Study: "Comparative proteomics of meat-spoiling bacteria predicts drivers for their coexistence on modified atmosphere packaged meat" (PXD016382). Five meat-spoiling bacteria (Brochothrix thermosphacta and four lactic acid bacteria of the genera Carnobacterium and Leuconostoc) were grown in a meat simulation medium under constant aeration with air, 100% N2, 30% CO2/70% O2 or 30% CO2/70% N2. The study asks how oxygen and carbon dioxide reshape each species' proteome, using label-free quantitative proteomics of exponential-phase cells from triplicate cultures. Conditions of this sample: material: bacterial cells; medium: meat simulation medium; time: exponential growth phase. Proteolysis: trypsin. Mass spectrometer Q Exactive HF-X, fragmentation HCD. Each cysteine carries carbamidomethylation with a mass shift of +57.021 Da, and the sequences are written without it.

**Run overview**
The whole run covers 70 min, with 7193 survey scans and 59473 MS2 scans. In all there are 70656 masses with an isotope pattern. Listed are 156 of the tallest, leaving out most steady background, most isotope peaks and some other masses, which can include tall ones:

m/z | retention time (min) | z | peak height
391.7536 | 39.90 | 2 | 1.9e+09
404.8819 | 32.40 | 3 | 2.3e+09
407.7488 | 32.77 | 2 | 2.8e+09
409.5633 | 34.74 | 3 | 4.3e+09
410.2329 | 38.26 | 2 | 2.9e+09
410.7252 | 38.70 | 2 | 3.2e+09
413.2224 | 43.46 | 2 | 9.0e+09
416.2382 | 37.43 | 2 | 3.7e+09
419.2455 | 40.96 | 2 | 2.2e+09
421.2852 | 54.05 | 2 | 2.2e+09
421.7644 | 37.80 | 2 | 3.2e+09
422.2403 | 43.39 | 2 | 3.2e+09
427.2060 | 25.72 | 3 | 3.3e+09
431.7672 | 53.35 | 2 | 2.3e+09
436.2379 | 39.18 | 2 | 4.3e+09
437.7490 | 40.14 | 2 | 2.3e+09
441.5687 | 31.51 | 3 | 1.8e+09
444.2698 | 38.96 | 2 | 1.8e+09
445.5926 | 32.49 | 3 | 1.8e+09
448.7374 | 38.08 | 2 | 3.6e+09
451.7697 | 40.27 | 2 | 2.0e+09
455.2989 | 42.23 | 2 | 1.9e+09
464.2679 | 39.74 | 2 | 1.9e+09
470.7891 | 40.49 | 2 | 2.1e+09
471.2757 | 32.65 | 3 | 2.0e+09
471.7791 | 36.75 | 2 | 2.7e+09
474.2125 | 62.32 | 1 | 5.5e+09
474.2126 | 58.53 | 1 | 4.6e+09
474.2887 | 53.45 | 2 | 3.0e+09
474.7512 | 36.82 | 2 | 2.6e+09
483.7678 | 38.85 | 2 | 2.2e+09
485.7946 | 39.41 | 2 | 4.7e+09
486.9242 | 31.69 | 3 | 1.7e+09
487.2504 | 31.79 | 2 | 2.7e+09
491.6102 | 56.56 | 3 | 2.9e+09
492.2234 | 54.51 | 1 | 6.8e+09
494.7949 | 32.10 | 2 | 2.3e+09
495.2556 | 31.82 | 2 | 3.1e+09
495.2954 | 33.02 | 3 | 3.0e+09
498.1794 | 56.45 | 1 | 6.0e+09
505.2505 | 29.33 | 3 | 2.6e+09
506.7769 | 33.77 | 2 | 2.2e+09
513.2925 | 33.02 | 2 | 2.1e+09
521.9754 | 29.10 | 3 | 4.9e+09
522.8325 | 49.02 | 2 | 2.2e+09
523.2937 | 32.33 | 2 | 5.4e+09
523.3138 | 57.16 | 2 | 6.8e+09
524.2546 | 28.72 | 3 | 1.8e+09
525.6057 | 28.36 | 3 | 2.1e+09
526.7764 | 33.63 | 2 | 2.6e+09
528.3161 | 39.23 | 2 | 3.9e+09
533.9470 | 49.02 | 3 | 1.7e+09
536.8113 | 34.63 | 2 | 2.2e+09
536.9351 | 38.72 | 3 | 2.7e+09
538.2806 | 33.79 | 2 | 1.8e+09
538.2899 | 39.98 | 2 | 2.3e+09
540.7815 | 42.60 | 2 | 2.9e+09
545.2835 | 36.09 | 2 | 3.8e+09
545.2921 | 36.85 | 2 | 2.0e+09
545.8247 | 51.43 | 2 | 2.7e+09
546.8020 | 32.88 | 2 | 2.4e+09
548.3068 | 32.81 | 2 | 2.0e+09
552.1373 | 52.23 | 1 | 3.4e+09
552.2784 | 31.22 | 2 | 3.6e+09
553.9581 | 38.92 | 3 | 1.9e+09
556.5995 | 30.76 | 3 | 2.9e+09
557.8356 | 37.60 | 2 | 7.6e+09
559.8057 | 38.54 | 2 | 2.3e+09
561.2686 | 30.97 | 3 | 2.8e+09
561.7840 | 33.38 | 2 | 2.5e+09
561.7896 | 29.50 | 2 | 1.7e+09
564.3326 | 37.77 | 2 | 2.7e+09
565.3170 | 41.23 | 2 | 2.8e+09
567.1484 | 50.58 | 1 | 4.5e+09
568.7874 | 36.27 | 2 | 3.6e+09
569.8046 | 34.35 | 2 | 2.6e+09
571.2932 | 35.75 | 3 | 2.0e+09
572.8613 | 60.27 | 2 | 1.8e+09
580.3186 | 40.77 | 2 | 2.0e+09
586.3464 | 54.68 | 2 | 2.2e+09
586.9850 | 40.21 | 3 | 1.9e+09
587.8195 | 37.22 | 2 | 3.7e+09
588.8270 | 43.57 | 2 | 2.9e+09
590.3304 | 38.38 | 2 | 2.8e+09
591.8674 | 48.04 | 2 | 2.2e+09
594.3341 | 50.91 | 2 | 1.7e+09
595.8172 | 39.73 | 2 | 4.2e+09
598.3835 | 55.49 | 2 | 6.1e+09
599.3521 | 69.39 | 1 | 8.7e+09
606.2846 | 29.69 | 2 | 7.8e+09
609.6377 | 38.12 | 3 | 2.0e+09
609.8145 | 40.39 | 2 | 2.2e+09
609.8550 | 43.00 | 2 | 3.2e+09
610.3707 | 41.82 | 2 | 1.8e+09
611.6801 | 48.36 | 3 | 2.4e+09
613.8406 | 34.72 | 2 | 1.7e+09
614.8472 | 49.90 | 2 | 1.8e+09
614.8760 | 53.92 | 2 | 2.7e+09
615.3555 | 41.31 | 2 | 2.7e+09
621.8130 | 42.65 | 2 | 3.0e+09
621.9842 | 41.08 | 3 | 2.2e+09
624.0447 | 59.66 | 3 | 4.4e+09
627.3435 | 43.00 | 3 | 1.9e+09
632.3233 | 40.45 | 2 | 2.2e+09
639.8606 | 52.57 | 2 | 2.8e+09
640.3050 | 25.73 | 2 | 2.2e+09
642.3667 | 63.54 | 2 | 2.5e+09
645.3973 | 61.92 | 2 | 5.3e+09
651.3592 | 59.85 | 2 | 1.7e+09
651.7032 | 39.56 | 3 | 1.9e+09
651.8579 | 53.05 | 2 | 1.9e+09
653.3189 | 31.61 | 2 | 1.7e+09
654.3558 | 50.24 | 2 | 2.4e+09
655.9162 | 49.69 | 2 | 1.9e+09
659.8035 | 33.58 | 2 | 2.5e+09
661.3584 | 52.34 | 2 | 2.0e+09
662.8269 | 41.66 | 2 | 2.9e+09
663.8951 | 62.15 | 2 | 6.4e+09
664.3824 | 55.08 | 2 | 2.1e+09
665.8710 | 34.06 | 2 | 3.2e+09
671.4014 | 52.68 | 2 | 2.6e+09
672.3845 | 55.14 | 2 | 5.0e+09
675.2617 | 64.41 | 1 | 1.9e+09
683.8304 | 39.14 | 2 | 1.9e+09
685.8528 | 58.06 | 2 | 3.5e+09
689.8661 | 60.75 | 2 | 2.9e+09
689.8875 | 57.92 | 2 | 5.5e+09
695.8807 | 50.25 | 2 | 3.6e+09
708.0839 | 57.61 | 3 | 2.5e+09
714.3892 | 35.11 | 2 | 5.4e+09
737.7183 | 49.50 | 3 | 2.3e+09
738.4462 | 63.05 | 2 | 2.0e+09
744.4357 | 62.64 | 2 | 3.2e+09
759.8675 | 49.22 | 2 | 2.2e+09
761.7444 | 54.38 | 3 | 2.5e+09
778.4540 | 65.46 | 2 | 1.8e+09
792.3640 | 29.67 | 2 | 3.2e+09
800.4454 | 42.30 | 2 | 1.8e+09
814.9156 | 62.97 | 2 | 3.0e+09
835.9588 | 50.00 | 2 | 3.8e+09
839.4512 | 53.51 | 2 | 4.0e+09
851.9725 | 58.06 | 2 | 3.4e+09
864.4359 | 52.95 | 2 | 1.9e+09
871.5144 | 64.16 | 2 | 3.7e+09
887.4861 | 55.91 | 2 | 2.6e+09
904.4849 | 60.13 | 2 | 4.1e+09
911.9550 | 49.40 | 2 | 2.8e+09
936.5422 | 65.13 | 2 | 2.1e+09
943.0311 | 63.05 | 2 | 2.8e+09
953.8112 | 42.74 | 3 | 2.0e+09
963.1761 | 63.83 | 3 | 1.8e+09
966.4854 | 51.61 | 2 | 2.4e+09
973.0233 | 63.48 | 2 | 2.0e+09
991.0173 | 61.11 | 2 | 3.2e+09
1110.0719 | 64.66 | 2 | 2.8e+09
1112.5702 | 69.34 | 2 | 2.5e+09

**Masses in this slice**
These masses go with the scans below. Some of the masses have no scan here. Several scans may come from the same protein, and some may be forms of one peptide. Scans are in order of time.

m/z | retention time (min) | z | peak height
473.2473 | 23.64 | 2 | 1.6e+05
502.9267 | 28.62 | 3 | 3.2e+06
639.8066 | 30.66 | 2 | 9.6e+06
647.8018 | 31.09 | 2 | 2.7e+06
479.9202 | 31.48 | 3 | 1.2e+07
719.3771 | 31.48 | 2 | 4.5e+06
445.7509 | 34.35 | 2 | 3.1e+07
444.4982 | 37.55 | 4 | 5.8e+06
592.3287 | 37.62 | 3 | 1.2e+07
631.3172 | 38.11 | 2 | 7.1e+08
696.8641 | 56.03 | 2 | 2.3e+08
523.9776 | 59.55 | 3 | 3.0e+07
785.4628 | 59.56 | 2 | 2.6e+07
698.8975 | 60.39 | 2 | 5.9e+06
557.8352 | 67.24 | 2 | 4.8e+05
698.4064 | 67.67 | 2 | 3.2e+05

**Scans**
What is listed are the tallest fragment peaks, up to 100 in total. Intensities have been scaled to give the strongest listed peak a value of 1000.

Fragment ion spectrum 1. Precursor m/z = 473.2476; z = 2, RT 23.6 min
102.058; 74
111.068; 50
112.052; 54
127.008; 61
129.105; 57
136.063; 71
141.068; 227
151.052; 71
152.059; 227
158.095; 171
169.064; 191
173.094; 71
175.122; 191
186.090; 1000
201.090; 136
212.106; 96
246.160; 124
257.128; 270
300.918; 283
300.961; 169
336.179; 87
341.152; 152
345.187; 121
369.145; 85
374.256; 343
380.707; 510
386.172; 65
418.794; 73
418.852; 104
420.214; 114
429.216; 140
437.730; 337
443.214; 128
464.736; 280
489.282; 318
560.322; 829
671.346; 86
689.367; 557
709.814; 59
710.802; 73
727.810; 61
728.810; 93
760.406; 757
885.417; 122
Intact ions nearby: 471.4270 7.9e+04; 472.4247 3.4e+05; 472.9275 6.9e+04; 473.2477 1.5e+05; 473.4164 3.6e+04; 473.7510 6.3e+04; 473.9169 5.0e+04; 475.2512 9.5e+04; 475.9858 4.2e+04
First choice: ANAEADKAR (0.99)
Ion assignments: [(102.058, "imm(E)"), (158.095, "a2"), (169.064, "b2-NH3"), (173.094, "int. AE-CO"), (175.122, "y1"), (186.090, "b2"), (201.090, "int. AE"), (246.160, "y2"), (257.128, "b3"), (336.179, "y6-H2O²⁺"), (345.187, "y6²⁺"), (369.145, "b4-NH3"), (374.256, "y3"), (380.707, "y7²⁺"), (386.172, "b4"), (429.216, "y8-NH3²⁺"), (437.730, "y8²⁺"), (464.736, "p-NH3²⁺"), (489.282, "y4"), (560.322, "y5"), (689.367, "y6"), (760.406, "y7")]

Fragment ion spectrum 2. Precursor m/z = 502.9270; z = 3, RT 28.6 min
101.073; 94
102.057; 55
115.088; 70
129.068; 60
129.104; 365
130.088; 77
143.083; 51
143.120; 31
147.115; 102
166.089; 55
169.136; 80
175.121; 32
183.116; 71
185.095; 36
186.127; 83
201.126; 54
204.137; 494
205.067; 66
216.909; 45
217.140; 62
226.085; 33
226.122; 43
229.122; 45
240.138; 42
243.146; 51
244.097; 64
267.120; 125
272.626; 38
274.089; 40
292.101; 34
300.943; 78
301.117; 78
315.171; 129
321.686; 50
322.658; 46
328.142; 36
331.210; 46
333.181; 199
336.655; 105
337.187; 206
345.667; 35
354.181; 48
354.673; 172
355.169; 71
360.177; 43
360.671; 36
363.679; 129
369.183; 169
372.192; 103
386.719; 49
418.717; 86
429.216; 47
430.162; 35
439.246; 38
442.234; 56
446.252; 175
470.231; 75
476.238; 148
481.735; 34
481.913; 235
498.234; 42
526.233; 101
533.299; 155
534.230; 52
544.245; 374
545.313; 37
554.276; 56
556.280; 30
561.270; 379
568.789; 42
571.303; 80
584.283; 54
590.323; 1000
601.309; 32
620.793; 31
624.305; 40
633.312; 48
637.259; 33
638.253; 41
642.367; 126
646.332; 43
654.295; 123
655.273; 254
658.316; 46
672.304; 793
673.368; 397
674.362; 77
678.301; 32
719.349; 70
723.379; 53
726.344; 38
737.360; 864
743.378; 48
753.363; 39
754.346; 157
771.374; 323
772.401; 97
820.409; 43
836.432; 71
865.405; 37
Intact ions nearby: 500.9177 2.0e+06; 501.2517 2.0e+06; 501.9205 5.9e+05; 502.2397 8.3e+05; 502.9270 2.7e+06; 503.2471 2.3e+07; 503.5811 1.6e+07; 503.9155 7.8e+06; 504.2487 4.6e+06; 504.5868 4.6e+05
First choice: AAVEANDIEAM[Oxidation]KTK (0.25); or AAVEANDLEAM[Oxidation]KTK (0.25)
Ion assignments for the leading candidate: [(102.057, "imm(E)"), (115.088, "a2"), (129.104, "y1-H2O"), (130.088, "y1-NH3"), (143.083, "b2"), (147.115, "y1"), (442.234, "b5"), (556.280, "b6"), (568.789, "y10²⁺"), (601.309, "y11-CH4SO²⁺"), (624.305, "y11-H2O²⁺"), (633.312, "y11²⁺"), (723.379, "y6")]
Probable co-eluting peptide: KNEGDQVM[Oxidation]GSLEGK [z=3] - y2 204.137, b2 243.146, y3 333.181, b3 372.192, b4 429.216, y5 533.299, b5 544.245, y6 590.323, b6 672.304, y7 737.360, b7 771.374, y8 836.432

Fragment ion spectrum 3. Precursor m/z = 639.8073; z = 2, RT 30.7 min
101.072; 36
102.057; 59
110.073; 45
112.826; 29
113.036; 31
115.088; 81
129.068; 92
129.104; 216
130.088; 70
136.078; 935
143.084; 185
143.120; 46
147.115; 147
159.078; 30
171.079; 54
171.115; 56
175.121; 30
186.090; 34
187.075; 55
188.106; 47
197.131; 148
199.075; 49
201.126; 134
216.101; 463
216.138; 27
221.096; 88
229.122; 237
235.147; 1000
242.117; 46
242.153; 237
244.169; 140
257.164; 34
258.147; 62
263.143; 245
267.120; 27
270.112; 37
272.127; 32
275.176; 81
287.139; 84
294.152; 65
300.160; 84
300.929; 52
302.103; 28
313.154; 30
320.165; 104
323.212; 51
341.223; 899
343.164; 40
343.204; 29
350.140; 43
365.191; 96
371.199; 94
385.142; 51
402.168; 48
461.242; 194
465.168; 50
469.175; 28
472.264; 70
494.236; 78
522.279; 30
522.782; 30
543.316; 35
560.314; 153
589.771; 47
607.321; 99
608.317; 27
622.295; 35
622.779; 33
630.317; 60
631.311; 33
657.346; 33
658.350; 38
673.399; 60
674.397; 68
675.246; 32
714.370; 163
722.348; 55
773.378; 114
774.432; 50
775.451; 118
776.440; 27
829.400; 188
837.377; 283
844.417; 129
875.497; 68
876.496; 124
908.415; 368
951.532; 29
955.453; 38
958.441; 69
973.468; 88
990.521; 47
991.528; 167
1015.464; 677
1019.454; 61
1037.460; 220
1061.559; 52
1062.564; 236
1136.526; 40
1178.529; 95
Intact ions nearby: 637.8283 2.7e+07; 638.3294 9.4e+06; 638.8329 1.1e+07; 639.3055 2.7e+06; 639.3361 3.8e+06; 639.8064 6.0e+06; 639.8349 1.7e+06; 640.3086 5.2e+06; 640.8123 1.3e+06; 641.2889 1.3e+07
First choice: AAVEAN[Deamidated]DIEAM[Oxidation]K (0.50); or AAVEAN[Deamidated]DLEAM[Oxidation]K (0.50)
Ion assignments for the leading candidate: [(102.057, "imm(E)"), (115.088, "a2"), (129.104, "y1-H2O"), (130.088, "y1-NH3"), (143.084, "b2"), (147.115, "y1"), (242.153, "b3"), (294.152, "y2"), (343.204, "a4"), (365.191, "y3"), (371.199, "b4"), (494.236, "y4"), (607.321, "y5"), (658.350, "y6-CH4SO"), (722.348, "y6"), (773.378, "y7-CH4SO"), (837.377, "y7"), (844.417, "y8-CH4SO"), (908.415, "y8"), (973.468, "y9-CH4SO"), (1019.454, "y9-H2O"), (1037.460, "y9"), (1136.526, "y10")]

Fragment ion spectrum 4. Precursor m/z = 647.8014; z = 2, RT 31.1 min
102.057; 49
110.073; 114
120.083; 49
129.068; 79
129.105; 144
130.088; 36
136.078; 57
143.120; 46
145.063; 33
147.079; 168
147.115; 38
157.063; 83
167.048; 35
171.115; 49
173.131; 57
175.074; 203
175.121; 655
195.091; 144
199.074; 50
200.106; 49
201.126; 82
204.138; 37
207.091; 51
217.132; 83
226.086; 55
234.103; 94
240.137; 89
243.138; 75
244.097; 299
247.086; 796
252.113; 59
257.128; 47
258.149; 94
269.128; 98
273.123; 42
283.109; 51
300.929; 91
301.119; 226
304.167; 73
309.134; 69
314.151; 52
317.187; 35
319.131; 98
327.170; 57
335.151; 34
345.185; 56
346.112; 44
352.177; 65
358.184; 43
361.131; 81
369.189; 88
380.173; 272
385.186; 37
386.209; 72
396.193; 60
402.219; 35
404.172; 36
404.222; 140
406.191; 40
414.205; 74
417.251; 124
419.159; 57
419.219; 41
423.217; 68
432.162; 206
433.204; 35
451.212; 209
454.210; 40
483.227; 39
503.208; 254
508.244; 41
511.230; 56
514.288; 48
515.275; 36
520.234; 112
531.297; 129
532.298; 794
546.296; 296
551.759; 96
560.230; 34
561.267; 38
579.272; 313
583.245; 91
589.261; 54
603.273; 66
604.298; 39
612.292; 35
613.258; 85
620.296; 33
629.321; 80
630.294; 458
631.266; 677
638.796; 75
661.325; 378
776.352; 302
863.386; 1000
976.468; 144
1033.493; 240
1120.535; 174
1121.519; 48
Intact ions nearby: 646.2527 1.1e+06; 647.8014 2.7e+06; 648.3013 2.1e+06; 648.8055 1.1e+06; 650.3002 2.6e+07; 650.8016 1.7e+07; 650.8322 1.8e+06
First choice: SSSGLSDDEIER (0.99)
Ion assignments: [(102.057, "imm(E)"), (147.079, "a2"), (157.063, "b2-H2O"), (175.074, "b2"), (175.121, "y1"), (240.137, "int. SGL-H2O"), (244.097, "b3-H2O"), (258.149, "int. SGL"), (301.119, "b4-H2O"), (304.167, "y2"), (319.131, "b4"), (345.185, "int. SSGL"), (414.205, "b5-H2O"), (417.251, "y3"), (508.244, "y9-H2O²⁺"), (546.296, "y4"), (551.759, "y10-H2O²⁺"), (638.796, "p-H2O²⁺"), (661.325, "y5"), (776.352, "y6"), (863.386, "y7"), (976.468, "y8"), (1033.493, "y9"), (1120.535, "y10")]

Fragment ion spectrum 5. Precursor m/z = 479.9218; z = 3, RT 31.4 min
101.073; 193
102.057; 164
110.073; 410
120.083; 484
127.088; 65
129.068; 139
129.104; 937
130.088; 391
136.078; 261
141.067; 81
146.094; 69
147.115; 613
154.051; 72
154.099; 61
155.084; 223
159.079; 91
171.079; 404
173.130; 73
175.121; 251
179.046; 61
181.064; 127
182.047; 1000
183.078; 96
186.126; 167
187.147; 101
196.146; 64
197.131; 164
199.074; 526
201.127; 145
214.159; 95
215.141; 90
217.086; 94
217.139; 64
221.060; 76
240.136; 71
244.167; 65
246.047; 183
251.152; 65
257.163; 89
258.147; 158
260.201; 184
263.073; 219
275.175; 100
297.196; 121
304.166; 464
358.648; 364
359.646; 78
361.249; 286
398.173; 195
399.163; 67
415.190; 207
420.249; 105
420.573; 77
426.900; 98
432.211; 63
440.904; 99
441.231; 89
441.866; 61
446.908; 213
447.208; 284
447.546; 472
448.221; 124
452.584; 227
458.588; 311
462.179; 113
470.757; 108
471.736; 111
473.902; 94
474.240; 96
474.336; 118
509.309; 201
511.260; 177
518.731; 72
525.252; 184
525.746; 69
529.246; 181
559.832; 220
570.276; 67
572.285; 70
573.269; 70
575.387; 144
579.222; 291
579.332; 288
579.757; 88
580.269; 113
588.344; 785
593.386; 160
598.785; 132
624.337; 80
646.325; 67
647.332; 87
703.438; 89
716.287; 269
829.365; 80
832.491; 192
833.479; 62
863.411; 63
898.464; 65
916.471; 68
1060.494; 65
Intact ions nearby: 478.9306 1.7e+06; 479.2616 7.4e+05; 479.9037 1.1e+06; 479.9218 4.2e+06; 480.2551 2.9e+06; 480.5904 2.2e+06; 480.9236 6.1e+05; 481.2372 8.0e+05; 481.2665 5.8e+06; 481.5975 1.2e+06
First choice: DM[Oxidation]GTGKEQTITIK (0.99)
Ion assignments: [(101.073, "imm(Q)"), (102.057, "imm(E)"), (129.104, "y1-H2O"), (130.088, "y1-NH3"), (147.115, "y1"), (199.074, "b2-CH4SO"), (260.201, "y2"), (263.073, "b2"), (359.646, "b7-NH3²⁺"), (361.249, "y3"), (458.588, "p-CH4SO³⁺"), (474.240, "p-NH3³⁺"), (474.336, "y4"), (509.309, "y9²⁺"), (559.832, "y10²⁺"), (575.387, "y5"), (588.344, "y11²⁺"), (646.325, "b12²⁺"), (832.491, "y7")]

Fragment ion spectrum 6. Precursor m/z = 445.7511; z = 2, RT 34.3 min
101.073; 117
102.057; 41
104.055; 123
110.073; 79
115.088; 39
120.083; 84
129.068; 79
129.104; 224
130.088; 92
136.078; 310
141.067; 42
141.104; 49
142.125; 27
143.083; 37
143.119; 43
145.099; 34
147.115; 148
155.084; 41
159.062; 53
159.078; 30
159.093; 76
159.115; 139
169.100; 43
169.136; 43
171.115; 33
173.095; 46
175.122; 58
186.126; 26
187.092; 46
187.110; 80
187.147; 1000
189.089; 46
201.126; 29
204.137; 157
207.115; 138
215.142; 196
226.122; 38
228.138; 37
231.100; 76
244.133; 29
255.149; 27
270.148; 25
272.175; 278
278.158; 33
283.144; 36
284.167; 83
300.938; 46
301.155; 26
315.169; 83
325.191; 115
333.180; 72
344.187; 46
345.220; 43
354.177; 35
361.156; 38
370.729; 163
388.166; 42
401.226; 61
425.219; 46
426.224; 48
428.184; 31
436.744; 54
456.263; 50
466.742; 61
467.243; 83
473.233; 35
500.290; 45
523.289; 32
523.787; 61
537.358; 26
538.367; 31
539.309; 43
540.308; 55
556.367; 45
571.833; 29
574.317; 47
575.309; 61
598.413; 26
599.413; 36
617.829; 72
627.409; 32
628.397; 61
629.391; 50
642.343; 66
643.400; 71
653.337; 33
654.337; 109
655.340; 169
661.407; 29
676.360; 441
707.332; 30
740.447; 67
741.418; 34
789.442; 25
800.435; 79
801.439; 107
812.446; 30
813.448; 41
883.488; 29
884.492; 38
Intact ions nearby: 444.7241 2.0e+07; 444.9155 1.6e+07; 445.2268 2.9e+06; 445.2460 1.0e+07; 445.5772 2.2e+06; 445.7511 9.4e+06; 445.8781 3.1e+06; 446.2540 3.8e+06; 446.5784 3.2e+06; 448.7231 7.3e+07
First choice: TLTELEGK (0.99)
Ion assignments: [(102.057, "imm(E)"), (129.104, "y1-H2O"), (130.088, "y1-NH3"), (147.115, "y1"), (186.126, "y2-H2O"), (187.110, "y2-NH3"), (187.147, "a2"), (204.137, "y2"), (215.142, "b2"), (315.169, "y3-H2O"), (333.180, "y3"), (344.187, "int. LTE"), (436.744, "p-H2O²⁺"), (473.233, "int. TELE"), (540.308, "b5-H2O"), (575.309, "y5"), (676.360, "y6"), (789.442, "y7")]

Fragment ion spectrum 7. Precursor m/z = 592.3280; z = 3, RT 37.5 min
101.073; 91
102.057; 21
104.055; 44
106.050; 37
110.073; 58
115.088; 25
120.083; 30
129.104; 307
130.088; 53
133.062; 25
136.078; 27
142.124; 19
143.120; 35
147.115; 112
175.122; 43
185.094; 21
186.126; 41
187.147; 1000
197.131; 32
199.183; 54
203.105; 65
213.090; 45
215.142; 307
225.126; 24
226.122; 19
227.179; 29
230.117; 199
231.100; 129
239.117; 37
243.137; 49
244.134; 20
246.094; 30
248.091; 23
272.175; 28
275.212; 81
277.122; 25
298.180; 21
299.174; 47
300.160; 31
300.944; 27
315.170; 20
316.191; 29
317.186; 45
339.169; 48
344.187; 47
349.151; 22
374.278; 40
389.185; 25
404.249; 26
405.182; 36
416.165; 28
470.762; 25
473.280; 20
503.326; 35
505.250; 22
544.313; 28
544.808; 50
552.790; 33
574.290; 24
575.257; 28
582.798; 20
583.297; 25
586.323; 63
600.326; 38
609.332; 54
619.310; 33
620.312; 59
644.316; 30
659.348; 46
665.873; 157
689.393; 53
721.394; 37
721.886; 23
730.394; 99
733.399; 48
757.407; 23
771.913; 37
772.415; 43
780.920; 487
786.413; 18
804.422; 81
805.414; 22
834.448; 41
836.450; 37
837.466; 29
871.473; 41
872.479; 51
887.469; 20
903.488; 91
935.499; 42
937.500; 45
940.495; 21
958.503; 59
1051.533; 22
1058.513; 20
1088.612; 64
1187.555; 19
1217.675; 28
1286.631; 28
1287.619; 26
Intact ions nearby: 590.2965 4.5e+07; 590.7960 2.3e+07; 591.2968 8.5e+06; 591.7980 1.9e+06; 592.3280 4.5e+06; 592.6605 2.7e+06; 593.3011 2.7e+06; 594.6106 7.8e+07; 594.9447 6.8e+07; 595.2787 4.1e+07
Relative to scan 6, this peptide measures about 884.47 Da heavier. Shared peaks include that scan's b2 and y1. Moved by the same mass: scan 6's y2 to 1088.612 (y10 here).
First choice: TLTELEGKVDADEVKK (0.99)
Ion assignments: [(102.057, "imm(E)"), (129.104, "y1-H2O"), (130.088, "y1-NH3"), (147.115, "y1"), (186.126, "int. GK"), (187.147, "a2"), (197.131, "b2-H2O"), (203.105, "int. TE-CO"), (213.090, "int. TE-H2O"), (215.142, "b2"), (225.126, "int. EL-H2O"), (231.100, "int. TE"), (243.137, "int. EL"), (275.212, "y2"), (298.180, "b3-H2O"), (300.160, "int. LEG"), (315.170, "int. EGK"), (316.191, "b3"), (344.187, "int. LTE"), (374.278, "y3"), (503.326, "y4"), (544.808, "y10²⁺"), (586.323, "p-H2O³⁺"), (600.326, "y11-H2O²⁺"), (609.332, "y11²⁺"), (665.873, "y12²⁺"), (689.393, "y6"), (721.394, "y13-H2O²⁺"), (721.886, "y13-NH3²⁺"), (730.394, "y13²⁺"), (771.913, "y14-H2O²⁺"), (772.415, "y14-H2O²⁺ iso1"), (780.920, "y14²⁺"), (786.413, "y7-H2O"), (804.422, "y7"), (837.466, "y15²⁺"), (872.479, "b8"), (903.488, "y8"), (1088.612, "y10")]

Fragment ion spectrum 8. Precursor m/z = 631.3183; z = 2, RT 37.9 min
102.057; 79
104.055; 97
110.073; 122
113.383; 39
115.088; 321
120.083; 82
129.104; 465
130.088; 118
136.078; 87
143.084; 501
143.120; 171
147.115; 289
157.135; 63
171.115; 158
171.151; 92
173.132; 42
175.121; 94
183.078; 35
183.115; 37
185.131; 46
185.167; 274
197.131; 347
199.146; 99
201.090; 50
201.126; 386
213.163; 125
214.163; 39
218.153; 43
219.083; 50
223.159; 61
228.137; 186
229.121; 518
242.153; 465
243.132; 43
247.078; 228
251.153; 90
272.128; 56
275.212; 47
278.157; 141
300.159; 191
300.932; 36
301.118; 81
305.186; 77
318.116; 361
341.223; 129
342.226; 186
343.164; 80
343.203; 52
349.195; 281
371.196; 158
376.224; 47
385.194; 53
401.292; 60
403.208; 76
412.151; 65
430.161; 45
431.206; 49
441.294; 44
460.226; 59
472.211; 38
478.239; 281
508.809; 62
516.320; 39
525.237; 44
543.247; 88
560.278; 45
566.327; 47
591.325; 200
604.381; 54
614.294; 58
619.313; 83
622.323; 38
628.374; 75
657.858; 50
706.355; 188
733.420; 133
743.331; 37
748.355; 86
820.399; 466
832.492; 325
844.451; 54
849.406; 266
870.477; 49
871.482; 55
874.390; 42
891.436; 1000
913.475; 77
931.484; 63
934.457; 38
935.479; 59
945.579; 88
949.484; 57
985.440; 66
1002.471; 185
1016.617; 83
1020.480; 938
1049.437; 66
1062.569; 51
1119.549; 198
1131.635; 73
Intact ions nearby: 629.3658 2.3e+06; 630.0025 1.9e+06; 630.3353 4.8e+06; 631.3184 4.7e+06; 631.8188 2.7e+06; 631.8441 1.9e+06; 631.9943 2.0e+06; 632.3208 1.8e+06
First choice: AAVEANDIEAMK (0.50); or AAVEANDLEAMK (0.50)
Ion assignments for the leading candidate: [(102.057, "imm(E)"), (104.055, "imm(M)"), (115.088, "a2"), (129.104, "y1-H2O"), (130.088, "y1-NH3"), (143.084, "b2"), (143.120, "int. AV-CO"), (147.115, "y1"), (171.115, "int. AV"), (183.078, "int. EA-H2O"), (201.090, "int. EA"), (201.126, "int. VE-CO"), (229.121, "int. VE"), (242.153, "b3"), (278.157, "y2"), (300.159, "int. AVE"), (301.118, "int. AND"), (343.164, "int. NDI"), (343.203, "a4"), (349.195, "y3"), (371.196, "b4"), (430.161, "int. EAND"), (460.226, "y4-H2O"), (472.211, "int. NDIE"), (478.239, "y4"), (560.278, "y10²⁺"), (591.325, "y5"), (706.355, "y6"), (820.399, "y7"), (891.436, "y8"), (1002.471, "y9-H2O"), (1020.480, "y9"), (1119.549, "y10")]
Probable co-eluting peptide: MDAIVEESLKK [z=2] - b2 247.078, y2 275.212, b3 318.116, y6 733.420, y7 832.492, y8 945.579, y9 1016.617, y10 1131.635

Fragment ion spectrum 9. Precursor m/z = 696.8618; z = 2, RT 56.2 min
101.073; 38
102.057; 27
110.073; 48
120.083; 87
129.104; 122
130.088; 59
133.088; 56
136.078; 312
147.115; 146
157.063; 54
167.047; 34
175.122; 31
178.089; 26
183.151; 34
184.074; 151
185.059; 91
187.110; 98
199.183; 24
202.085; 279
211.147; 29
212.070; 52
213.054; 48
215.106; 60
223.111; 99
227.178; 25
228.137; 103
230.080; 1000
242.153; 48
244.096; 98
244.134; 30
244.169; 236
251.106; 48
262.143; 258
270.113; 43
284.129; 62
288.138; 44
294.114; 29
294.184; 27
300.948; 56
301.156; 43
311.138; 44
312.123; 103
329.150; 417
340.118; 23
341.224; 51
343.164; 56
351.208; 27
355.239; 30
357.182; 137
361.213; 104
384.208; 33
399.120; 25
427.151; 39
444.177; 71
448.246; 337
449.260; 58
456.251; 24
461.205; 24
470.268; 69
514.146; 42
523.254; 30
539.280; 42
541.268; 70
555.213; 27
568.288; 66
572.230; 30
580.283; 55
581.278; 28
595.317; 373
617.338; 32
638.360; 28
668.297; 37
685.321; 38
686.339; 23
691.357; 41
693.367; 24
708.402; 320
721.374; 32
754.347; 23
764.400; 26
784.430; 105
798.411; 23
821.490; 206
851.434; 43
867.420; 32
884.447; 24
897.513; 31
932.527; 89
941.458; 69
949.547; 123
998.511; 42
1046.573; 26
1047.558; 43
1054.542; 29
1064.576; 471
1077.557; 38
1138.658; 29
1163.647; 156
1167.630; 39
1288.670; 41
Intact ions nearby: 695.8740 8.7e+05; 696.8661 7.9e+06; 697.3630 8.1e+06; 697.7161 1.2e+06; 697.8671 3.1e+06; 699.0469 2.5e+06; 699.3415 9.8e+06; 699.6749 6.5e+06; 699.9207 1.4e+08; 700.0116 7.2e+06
First choice: NDVDQLLFSVDK (0.99)
Ion assignments: [(101.073, "imm(Q)"), (120.083, "imm(F)"), (129.104, "y1-H2O"), (130.088, "y1-NH3"), (147.115, "y1"), (187.110, "int. SV"), (199.183, "int. LL-CO"), (202.085, "a2"), (212.070, "b2-H2O"), (213.054, "b2-NH3"), (215.106, "int. DV"), (227.178, "int. LL"), (230.080, "b2"), (242.153, "int. QL"), (244.096, "int. DQ"), (244.134, "y2-H2O"), (262.143, "y2"), (301.156, "a3"), (311.138, "b3-H2O"), (312.123, "b3-NH3"), (329.150, "b3"), (343.164, "int. VDQ"), (355.239, "int. QLL"), (357.182, "int. DQL"), (361.213, "y3"), (427.151, "b4-NH3"), (444.177, "b4"), (448.246, "y4"), (456.251, "int. VDQL"), (470.268, "int. DQLL"), (555.213, "b5-NH3"), (595.317, "y5"), (668.297, "b6-NH3"), (685.321, "b6"), (708.402, "y6"), (798.411, "b7"), (821.490, "y7"), (932.527, "y8-NH3"), (949.547, "y8"), (1046.573, "y9-H2O"), (1047.558, "y9-NH3"), (1064.576, "y9"), (1163.647, "y10")]

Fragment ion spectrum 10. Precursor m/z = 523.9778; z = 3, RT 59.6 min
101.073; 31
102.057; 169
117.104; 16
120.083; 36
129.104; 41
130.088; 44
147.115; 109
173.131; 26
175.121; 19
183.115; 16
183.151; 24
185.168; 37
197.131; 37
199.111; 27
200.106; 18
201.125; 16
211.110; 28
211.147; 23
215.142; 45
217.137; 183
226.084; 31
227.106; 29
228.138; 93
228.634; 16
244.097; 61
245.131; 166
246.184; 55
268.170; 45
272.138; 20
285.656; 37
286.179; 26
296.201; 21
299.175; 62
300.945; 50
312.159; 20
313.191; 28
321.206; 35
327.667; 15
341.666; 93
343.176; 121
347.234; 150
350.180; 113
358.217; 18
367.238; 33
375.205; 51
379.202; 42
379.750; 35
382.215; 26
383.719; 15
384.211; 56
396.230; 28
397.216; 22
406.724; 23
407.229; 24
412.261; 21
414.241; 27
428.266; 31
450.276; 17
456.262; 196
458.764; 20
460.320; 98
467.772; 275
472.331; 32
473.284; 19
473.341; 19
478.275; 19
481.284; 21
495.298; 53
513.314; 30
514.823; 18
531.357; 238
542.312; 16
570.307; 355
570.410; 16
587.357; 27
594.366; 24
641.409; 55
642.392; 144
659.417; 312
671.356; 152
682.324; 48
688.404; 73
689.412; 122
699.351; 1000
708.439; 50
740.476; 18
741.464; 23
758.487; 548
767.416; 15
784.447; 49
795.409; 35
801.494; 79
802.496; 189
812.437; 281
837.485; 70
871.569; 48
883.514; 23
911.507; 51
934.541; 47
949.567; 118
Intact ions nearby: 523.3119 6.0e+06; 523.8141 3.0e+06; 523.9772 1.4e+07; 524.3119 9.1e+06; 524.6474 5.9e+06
First choice: RDALNEIVQALTVK (0.99)
Ion assignments: [(101.073, "imm(Q)"), (102.057, "imm(E)"), (129.104, "y1-H2O"), (130.088, "y1-NH3"), (147.115, "y1"), (173.131, "int. TV-CO"), (183.115, "int. TV-H2O"), (197.131, "int. LT-H2O"), (200.106, "int. QA"), (201.125, "int. TV"), (215.142, "int. LT"), (226.084, "int. NE-H2O"), (228.138, "int. LN"), (228.634, "b4²⁺"), (244.097, "int. NE"), (246.184, "y2"), (268.170, "int. ALT-H2O"), (272.138, "b2"), (285.656, "b5²⁺"), (286.179, "int. ALT"), (299.175, "int. ALN"), (313.191, "int. QAL"), (321.206, "y6-H2O²⁺"), (341.666, "b6-NH3²⁺"), (343.176, "b3"), (347.234, "y3"), (350.180, "b6²⁺"), (379.750, "y7²⁺"), (406.724, "b7²⁺"), (407.229, "b7²⁺ iso1"), (412.261, "int. IVQA"), (414.241, "int. QALT"), (428.266, "a4"), (456.262, "b4"), (460.320, "y4"), (531.357, "y5"), (542.312, "a5"), (570.307, "b5"), (641.409, "y6-H2O"), (642.392, "y6-NH3"), (659.417, "y6"), (671.356, "a6"), (682.324, "b6-NH3"), (699.351, "b6"), (740.476, "y7-H2O"), (741.464, "y7-NH3"), (758.487, "y7"), (784.447, "a7"), (795.409, "b7-NH3"), (812.437, "b7"), (871.569, "y8"), (883.514, "a8"), (911.507, "b8")]
Probable co-eluting peptide: PFITDILAR [z=2] - y1 175.121, b2 245.131, b3 358.217, y4 472.331, y5 587.357, y6 688.404, y7 801.494

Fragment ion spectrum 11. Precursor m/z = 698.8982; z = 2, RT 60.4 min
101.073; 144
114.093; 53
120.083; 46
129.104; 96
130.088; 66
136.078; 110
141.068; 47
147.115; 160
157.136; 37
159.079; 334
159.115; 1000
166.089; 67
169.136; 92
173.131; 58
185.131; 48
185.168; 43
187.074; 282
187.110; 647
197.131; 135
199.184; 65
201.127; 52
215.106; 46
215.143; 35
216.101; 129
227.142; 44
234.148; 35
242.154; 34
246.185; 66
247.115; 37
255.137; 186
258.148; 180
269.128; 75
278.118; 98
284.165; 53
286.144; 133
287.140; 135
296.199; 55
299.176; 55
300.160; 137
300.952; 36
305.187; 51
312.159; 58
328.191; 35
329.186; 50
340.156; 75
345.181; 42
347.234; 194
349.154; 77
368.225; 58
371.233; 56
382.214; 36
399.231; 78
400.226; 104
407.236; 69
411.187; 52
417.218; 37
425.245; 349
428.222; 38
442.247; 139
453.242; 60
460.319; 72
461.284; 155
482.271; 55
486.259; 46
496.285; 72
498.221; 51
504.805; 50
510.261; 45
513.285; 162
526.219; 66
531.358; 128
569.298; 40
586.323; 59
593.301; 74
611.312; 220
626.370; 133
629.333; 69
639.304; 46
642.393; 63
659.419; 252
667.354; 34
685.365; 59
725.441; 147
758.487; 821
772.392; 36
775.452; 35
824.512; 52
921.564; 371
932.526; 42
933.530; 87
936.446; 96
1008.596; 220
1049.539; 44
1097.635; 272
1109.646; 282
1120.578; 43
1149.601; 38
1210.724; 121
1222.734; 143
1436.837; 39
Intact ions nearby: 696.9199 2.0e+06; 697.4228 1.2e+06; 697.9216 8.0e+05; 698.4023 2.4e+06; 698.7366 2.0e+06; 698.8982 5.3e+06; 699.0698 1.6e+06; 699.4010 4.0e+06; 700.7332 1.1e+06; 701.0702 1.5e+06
Relative to scan 10, this peptide measures about 173.13 Da lighter. Shared peaks include that scan's y1, y2, y3, y4, y5, y6 and y7. Moved by the same mass: that scan's b6 to 526.219 (b5 here), b7 to 639.304 (b6 here).
First choice: DALN[Ammonia-loss]EIVQALTVK (0.70)
Ion assignments: [(101.073, "imm(Q)"), (129.104, "y1-H2O"), (130.088, "y1-NH3"), (147.115, "y1"), (159.079, "a2"), (187.074, "b2"), (246.185, "y2"), (299.176, "int. VQA"), (300.160, "b3"), (340.156, "int. LN[Ammonia-loss]E"), (347.234, "y3"), (371.233, "y7-NH3²⁺"), (453.242, "int. LN[Ammonia-loss]EI"), (460.319, "y4"), (526.219, "b5"), (531.358, "y5"), (611.312, "a6"), (639.304, "b6"), (642.393, "y6-NH3"), (659.419, "y6"), (758.487, "y7"), (1097.635, "y10"), (1210.724, "y11")]

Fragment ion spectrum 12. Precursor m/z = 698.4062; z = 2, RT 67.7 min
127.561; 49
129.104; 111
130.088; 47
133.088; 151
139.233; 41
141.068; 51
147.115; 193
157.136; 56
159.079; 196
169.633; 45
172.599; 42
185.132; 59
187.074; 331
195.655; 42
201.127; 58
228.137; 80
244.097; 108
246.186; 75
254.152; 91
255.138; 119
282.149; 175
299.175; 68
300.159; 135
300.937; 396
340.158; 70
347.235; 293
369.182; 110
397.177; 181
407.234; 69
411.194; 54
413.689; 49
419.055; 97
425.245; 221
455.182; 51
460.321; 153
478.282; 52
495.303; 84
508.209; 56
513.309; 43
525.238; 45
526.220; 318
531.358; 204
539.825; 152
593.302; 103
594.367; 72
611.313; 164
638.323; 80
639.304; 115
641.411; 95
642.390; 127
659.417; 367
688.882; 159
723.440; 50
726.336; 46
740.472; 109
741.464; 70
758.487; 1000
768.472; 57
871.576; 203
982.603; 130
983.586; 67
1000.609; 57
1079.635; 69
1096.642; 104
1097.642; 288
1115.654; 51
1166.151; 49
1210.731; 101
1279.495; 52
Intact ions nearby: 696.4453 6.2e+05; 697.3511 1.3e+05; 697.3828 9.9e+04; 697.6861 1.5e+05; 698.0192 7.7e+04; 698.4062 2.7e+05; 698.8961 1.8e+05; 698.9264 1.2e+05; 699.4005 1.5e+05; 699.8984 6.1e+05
Compared with scan 10, the neutral mass is about 174.11 Da lighter. Shared peaks include scan 10's y1, y2, y3, y4, y5, y6, y7 and y8. Shifted by that mass: scan 10's b6 to 525.238 (b5 here), b7 to 638.323 (b6 here).
First choice: DALNE[Dehydrated]IVQALTVK (0.90)
Ion assignments: [(129.104, "y1-H2O"), (130.088, "y1-NH3"), (147.115, "y1"), (157.136, "int. AL-CO"), (159.079, "a2"), (185.132, "int. AL"), (187.074, "b2"), (201.127, "int. TV"), (228.137, "int. LN"), (246.186, "y2"), (282.149, "b3-H2O"), (299.175, "int. ALN"), (300.159, "b3"), (347.235, "y3"), (397.177, "b4-NH3"), (460.321, "y4"), (508.209, "b5-NH3"), (525.238, "b5"), (531.358, "y5"), (539.825, "y10-H2O²⁺"), (638.323, "b6"), (641.411, "y6-H2O"), (642.390, "y6-NH3"), (659.417, "y6"), (740.472, "y7-H2O"), (741.464, "y7-NH3"), (758.487, "y7"), (871.576, "y8"), (982.603, "y9"), (1079.635, "y10-NH3"), (1096.642, "y10")]

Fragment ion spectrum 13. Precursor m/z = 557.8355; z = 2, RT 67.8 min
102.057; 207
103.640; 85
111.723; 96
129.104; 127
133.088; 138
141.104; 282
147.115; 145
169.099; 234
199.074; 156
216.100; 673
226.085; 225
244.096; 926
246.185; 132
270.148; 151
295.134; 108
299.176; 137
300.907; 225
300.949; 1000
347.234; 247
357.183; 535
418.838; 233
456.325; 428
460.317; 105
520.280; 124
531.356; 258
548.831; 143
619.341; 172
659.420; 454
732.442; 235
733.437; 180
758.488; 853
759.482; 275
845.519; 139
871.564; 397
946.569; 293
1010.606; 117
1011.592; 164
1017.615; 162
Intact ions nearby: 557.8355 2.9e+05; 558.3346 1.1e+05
Compared with scan 10, this peptide measures about 455.26 Da lighter. The peaks in common include that scan's y1, y2, y3, y4, y5, y6 and y7. Shifted by that mass: scan 10's b6 to 244.096 (b2 here), b7 to 357.183 (b3 here).
First choice: NEIVQALTVK (0.99)
Ion assignments: [(102.057, "imm(E)"), (129.104, "y1-H2O"), (147.115, "y1"), (216.100, "a2"), (226.085, "b2-H2O"), (244.096, "b2"), (246.185, "y2"), (299.176, "int. VQA"), (347.234, "y3"), (357.183, "b3"), (460.317, "y4"), (531.356, "y5"), (548.831, "p-H2O²⁺"), (659.420, "y6"), (758.488, "y7")]

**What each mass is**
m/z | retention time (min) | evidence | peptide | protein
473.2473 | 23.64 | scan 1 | ANAEADKAR | dnaK
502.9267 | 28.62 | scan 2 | AAVEANDIEAM[Oxidation]KTK (only a guess) | dnaK, if the peptide is right
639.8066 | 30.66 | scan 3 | AAVEAN[Deamidated]DIEAM[Oxidation]K (I or L uncertain) | dnaK
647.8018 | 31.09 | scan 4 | SSSGLSDDEIER | dnaK
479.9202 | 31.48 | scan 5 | DM[Oxidation]GTGKEQTITIK | dnaK
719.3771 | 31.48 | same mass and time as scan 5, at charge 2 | DM[Oxidation]GTGKEQTITIK | dnaK
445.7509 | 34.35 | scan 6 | TLTELEGK | dnaK
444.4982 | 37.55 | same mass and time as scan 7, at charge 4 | TLTELEGKVDADEVKK | dnaK
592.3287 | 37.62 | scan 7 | TLTELEGKVDADEVKK | dnaK
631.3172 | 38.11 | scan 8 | AAVEANDIEAMK (I or L uncertain) | dnaK
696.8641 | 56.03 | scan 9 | NDVDQLLFSVDK | dnaK
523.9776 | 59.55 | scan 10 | RDALNEIVQALTVK | dnaK
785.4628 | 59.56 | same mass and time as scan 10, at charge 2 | RDALNEIVQALTVK | dnaK
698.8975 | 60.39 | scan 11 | DALN[Ammonia-loss]EIVQALTVK (uncertain) | dnaK, if the peptide is right
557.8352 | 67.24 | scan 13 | NEIVQALTVK | dnaK
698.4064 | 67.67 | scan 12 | DALNE[Dehydrated]IVQALTVK | dnaK

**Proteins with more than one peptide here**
- Scans 1, 3, 4, 5, 6, 7, 8, 9, 10, 12 and 13: 10 peptides of Chaperone protein DnaK (dnaK, A0A7Z8G4H6). These scans cover residues 461-485, 492-500, 508-535, 545-556 and 559-572 of its 608 residues. Scans 2 and 11 may belong here too.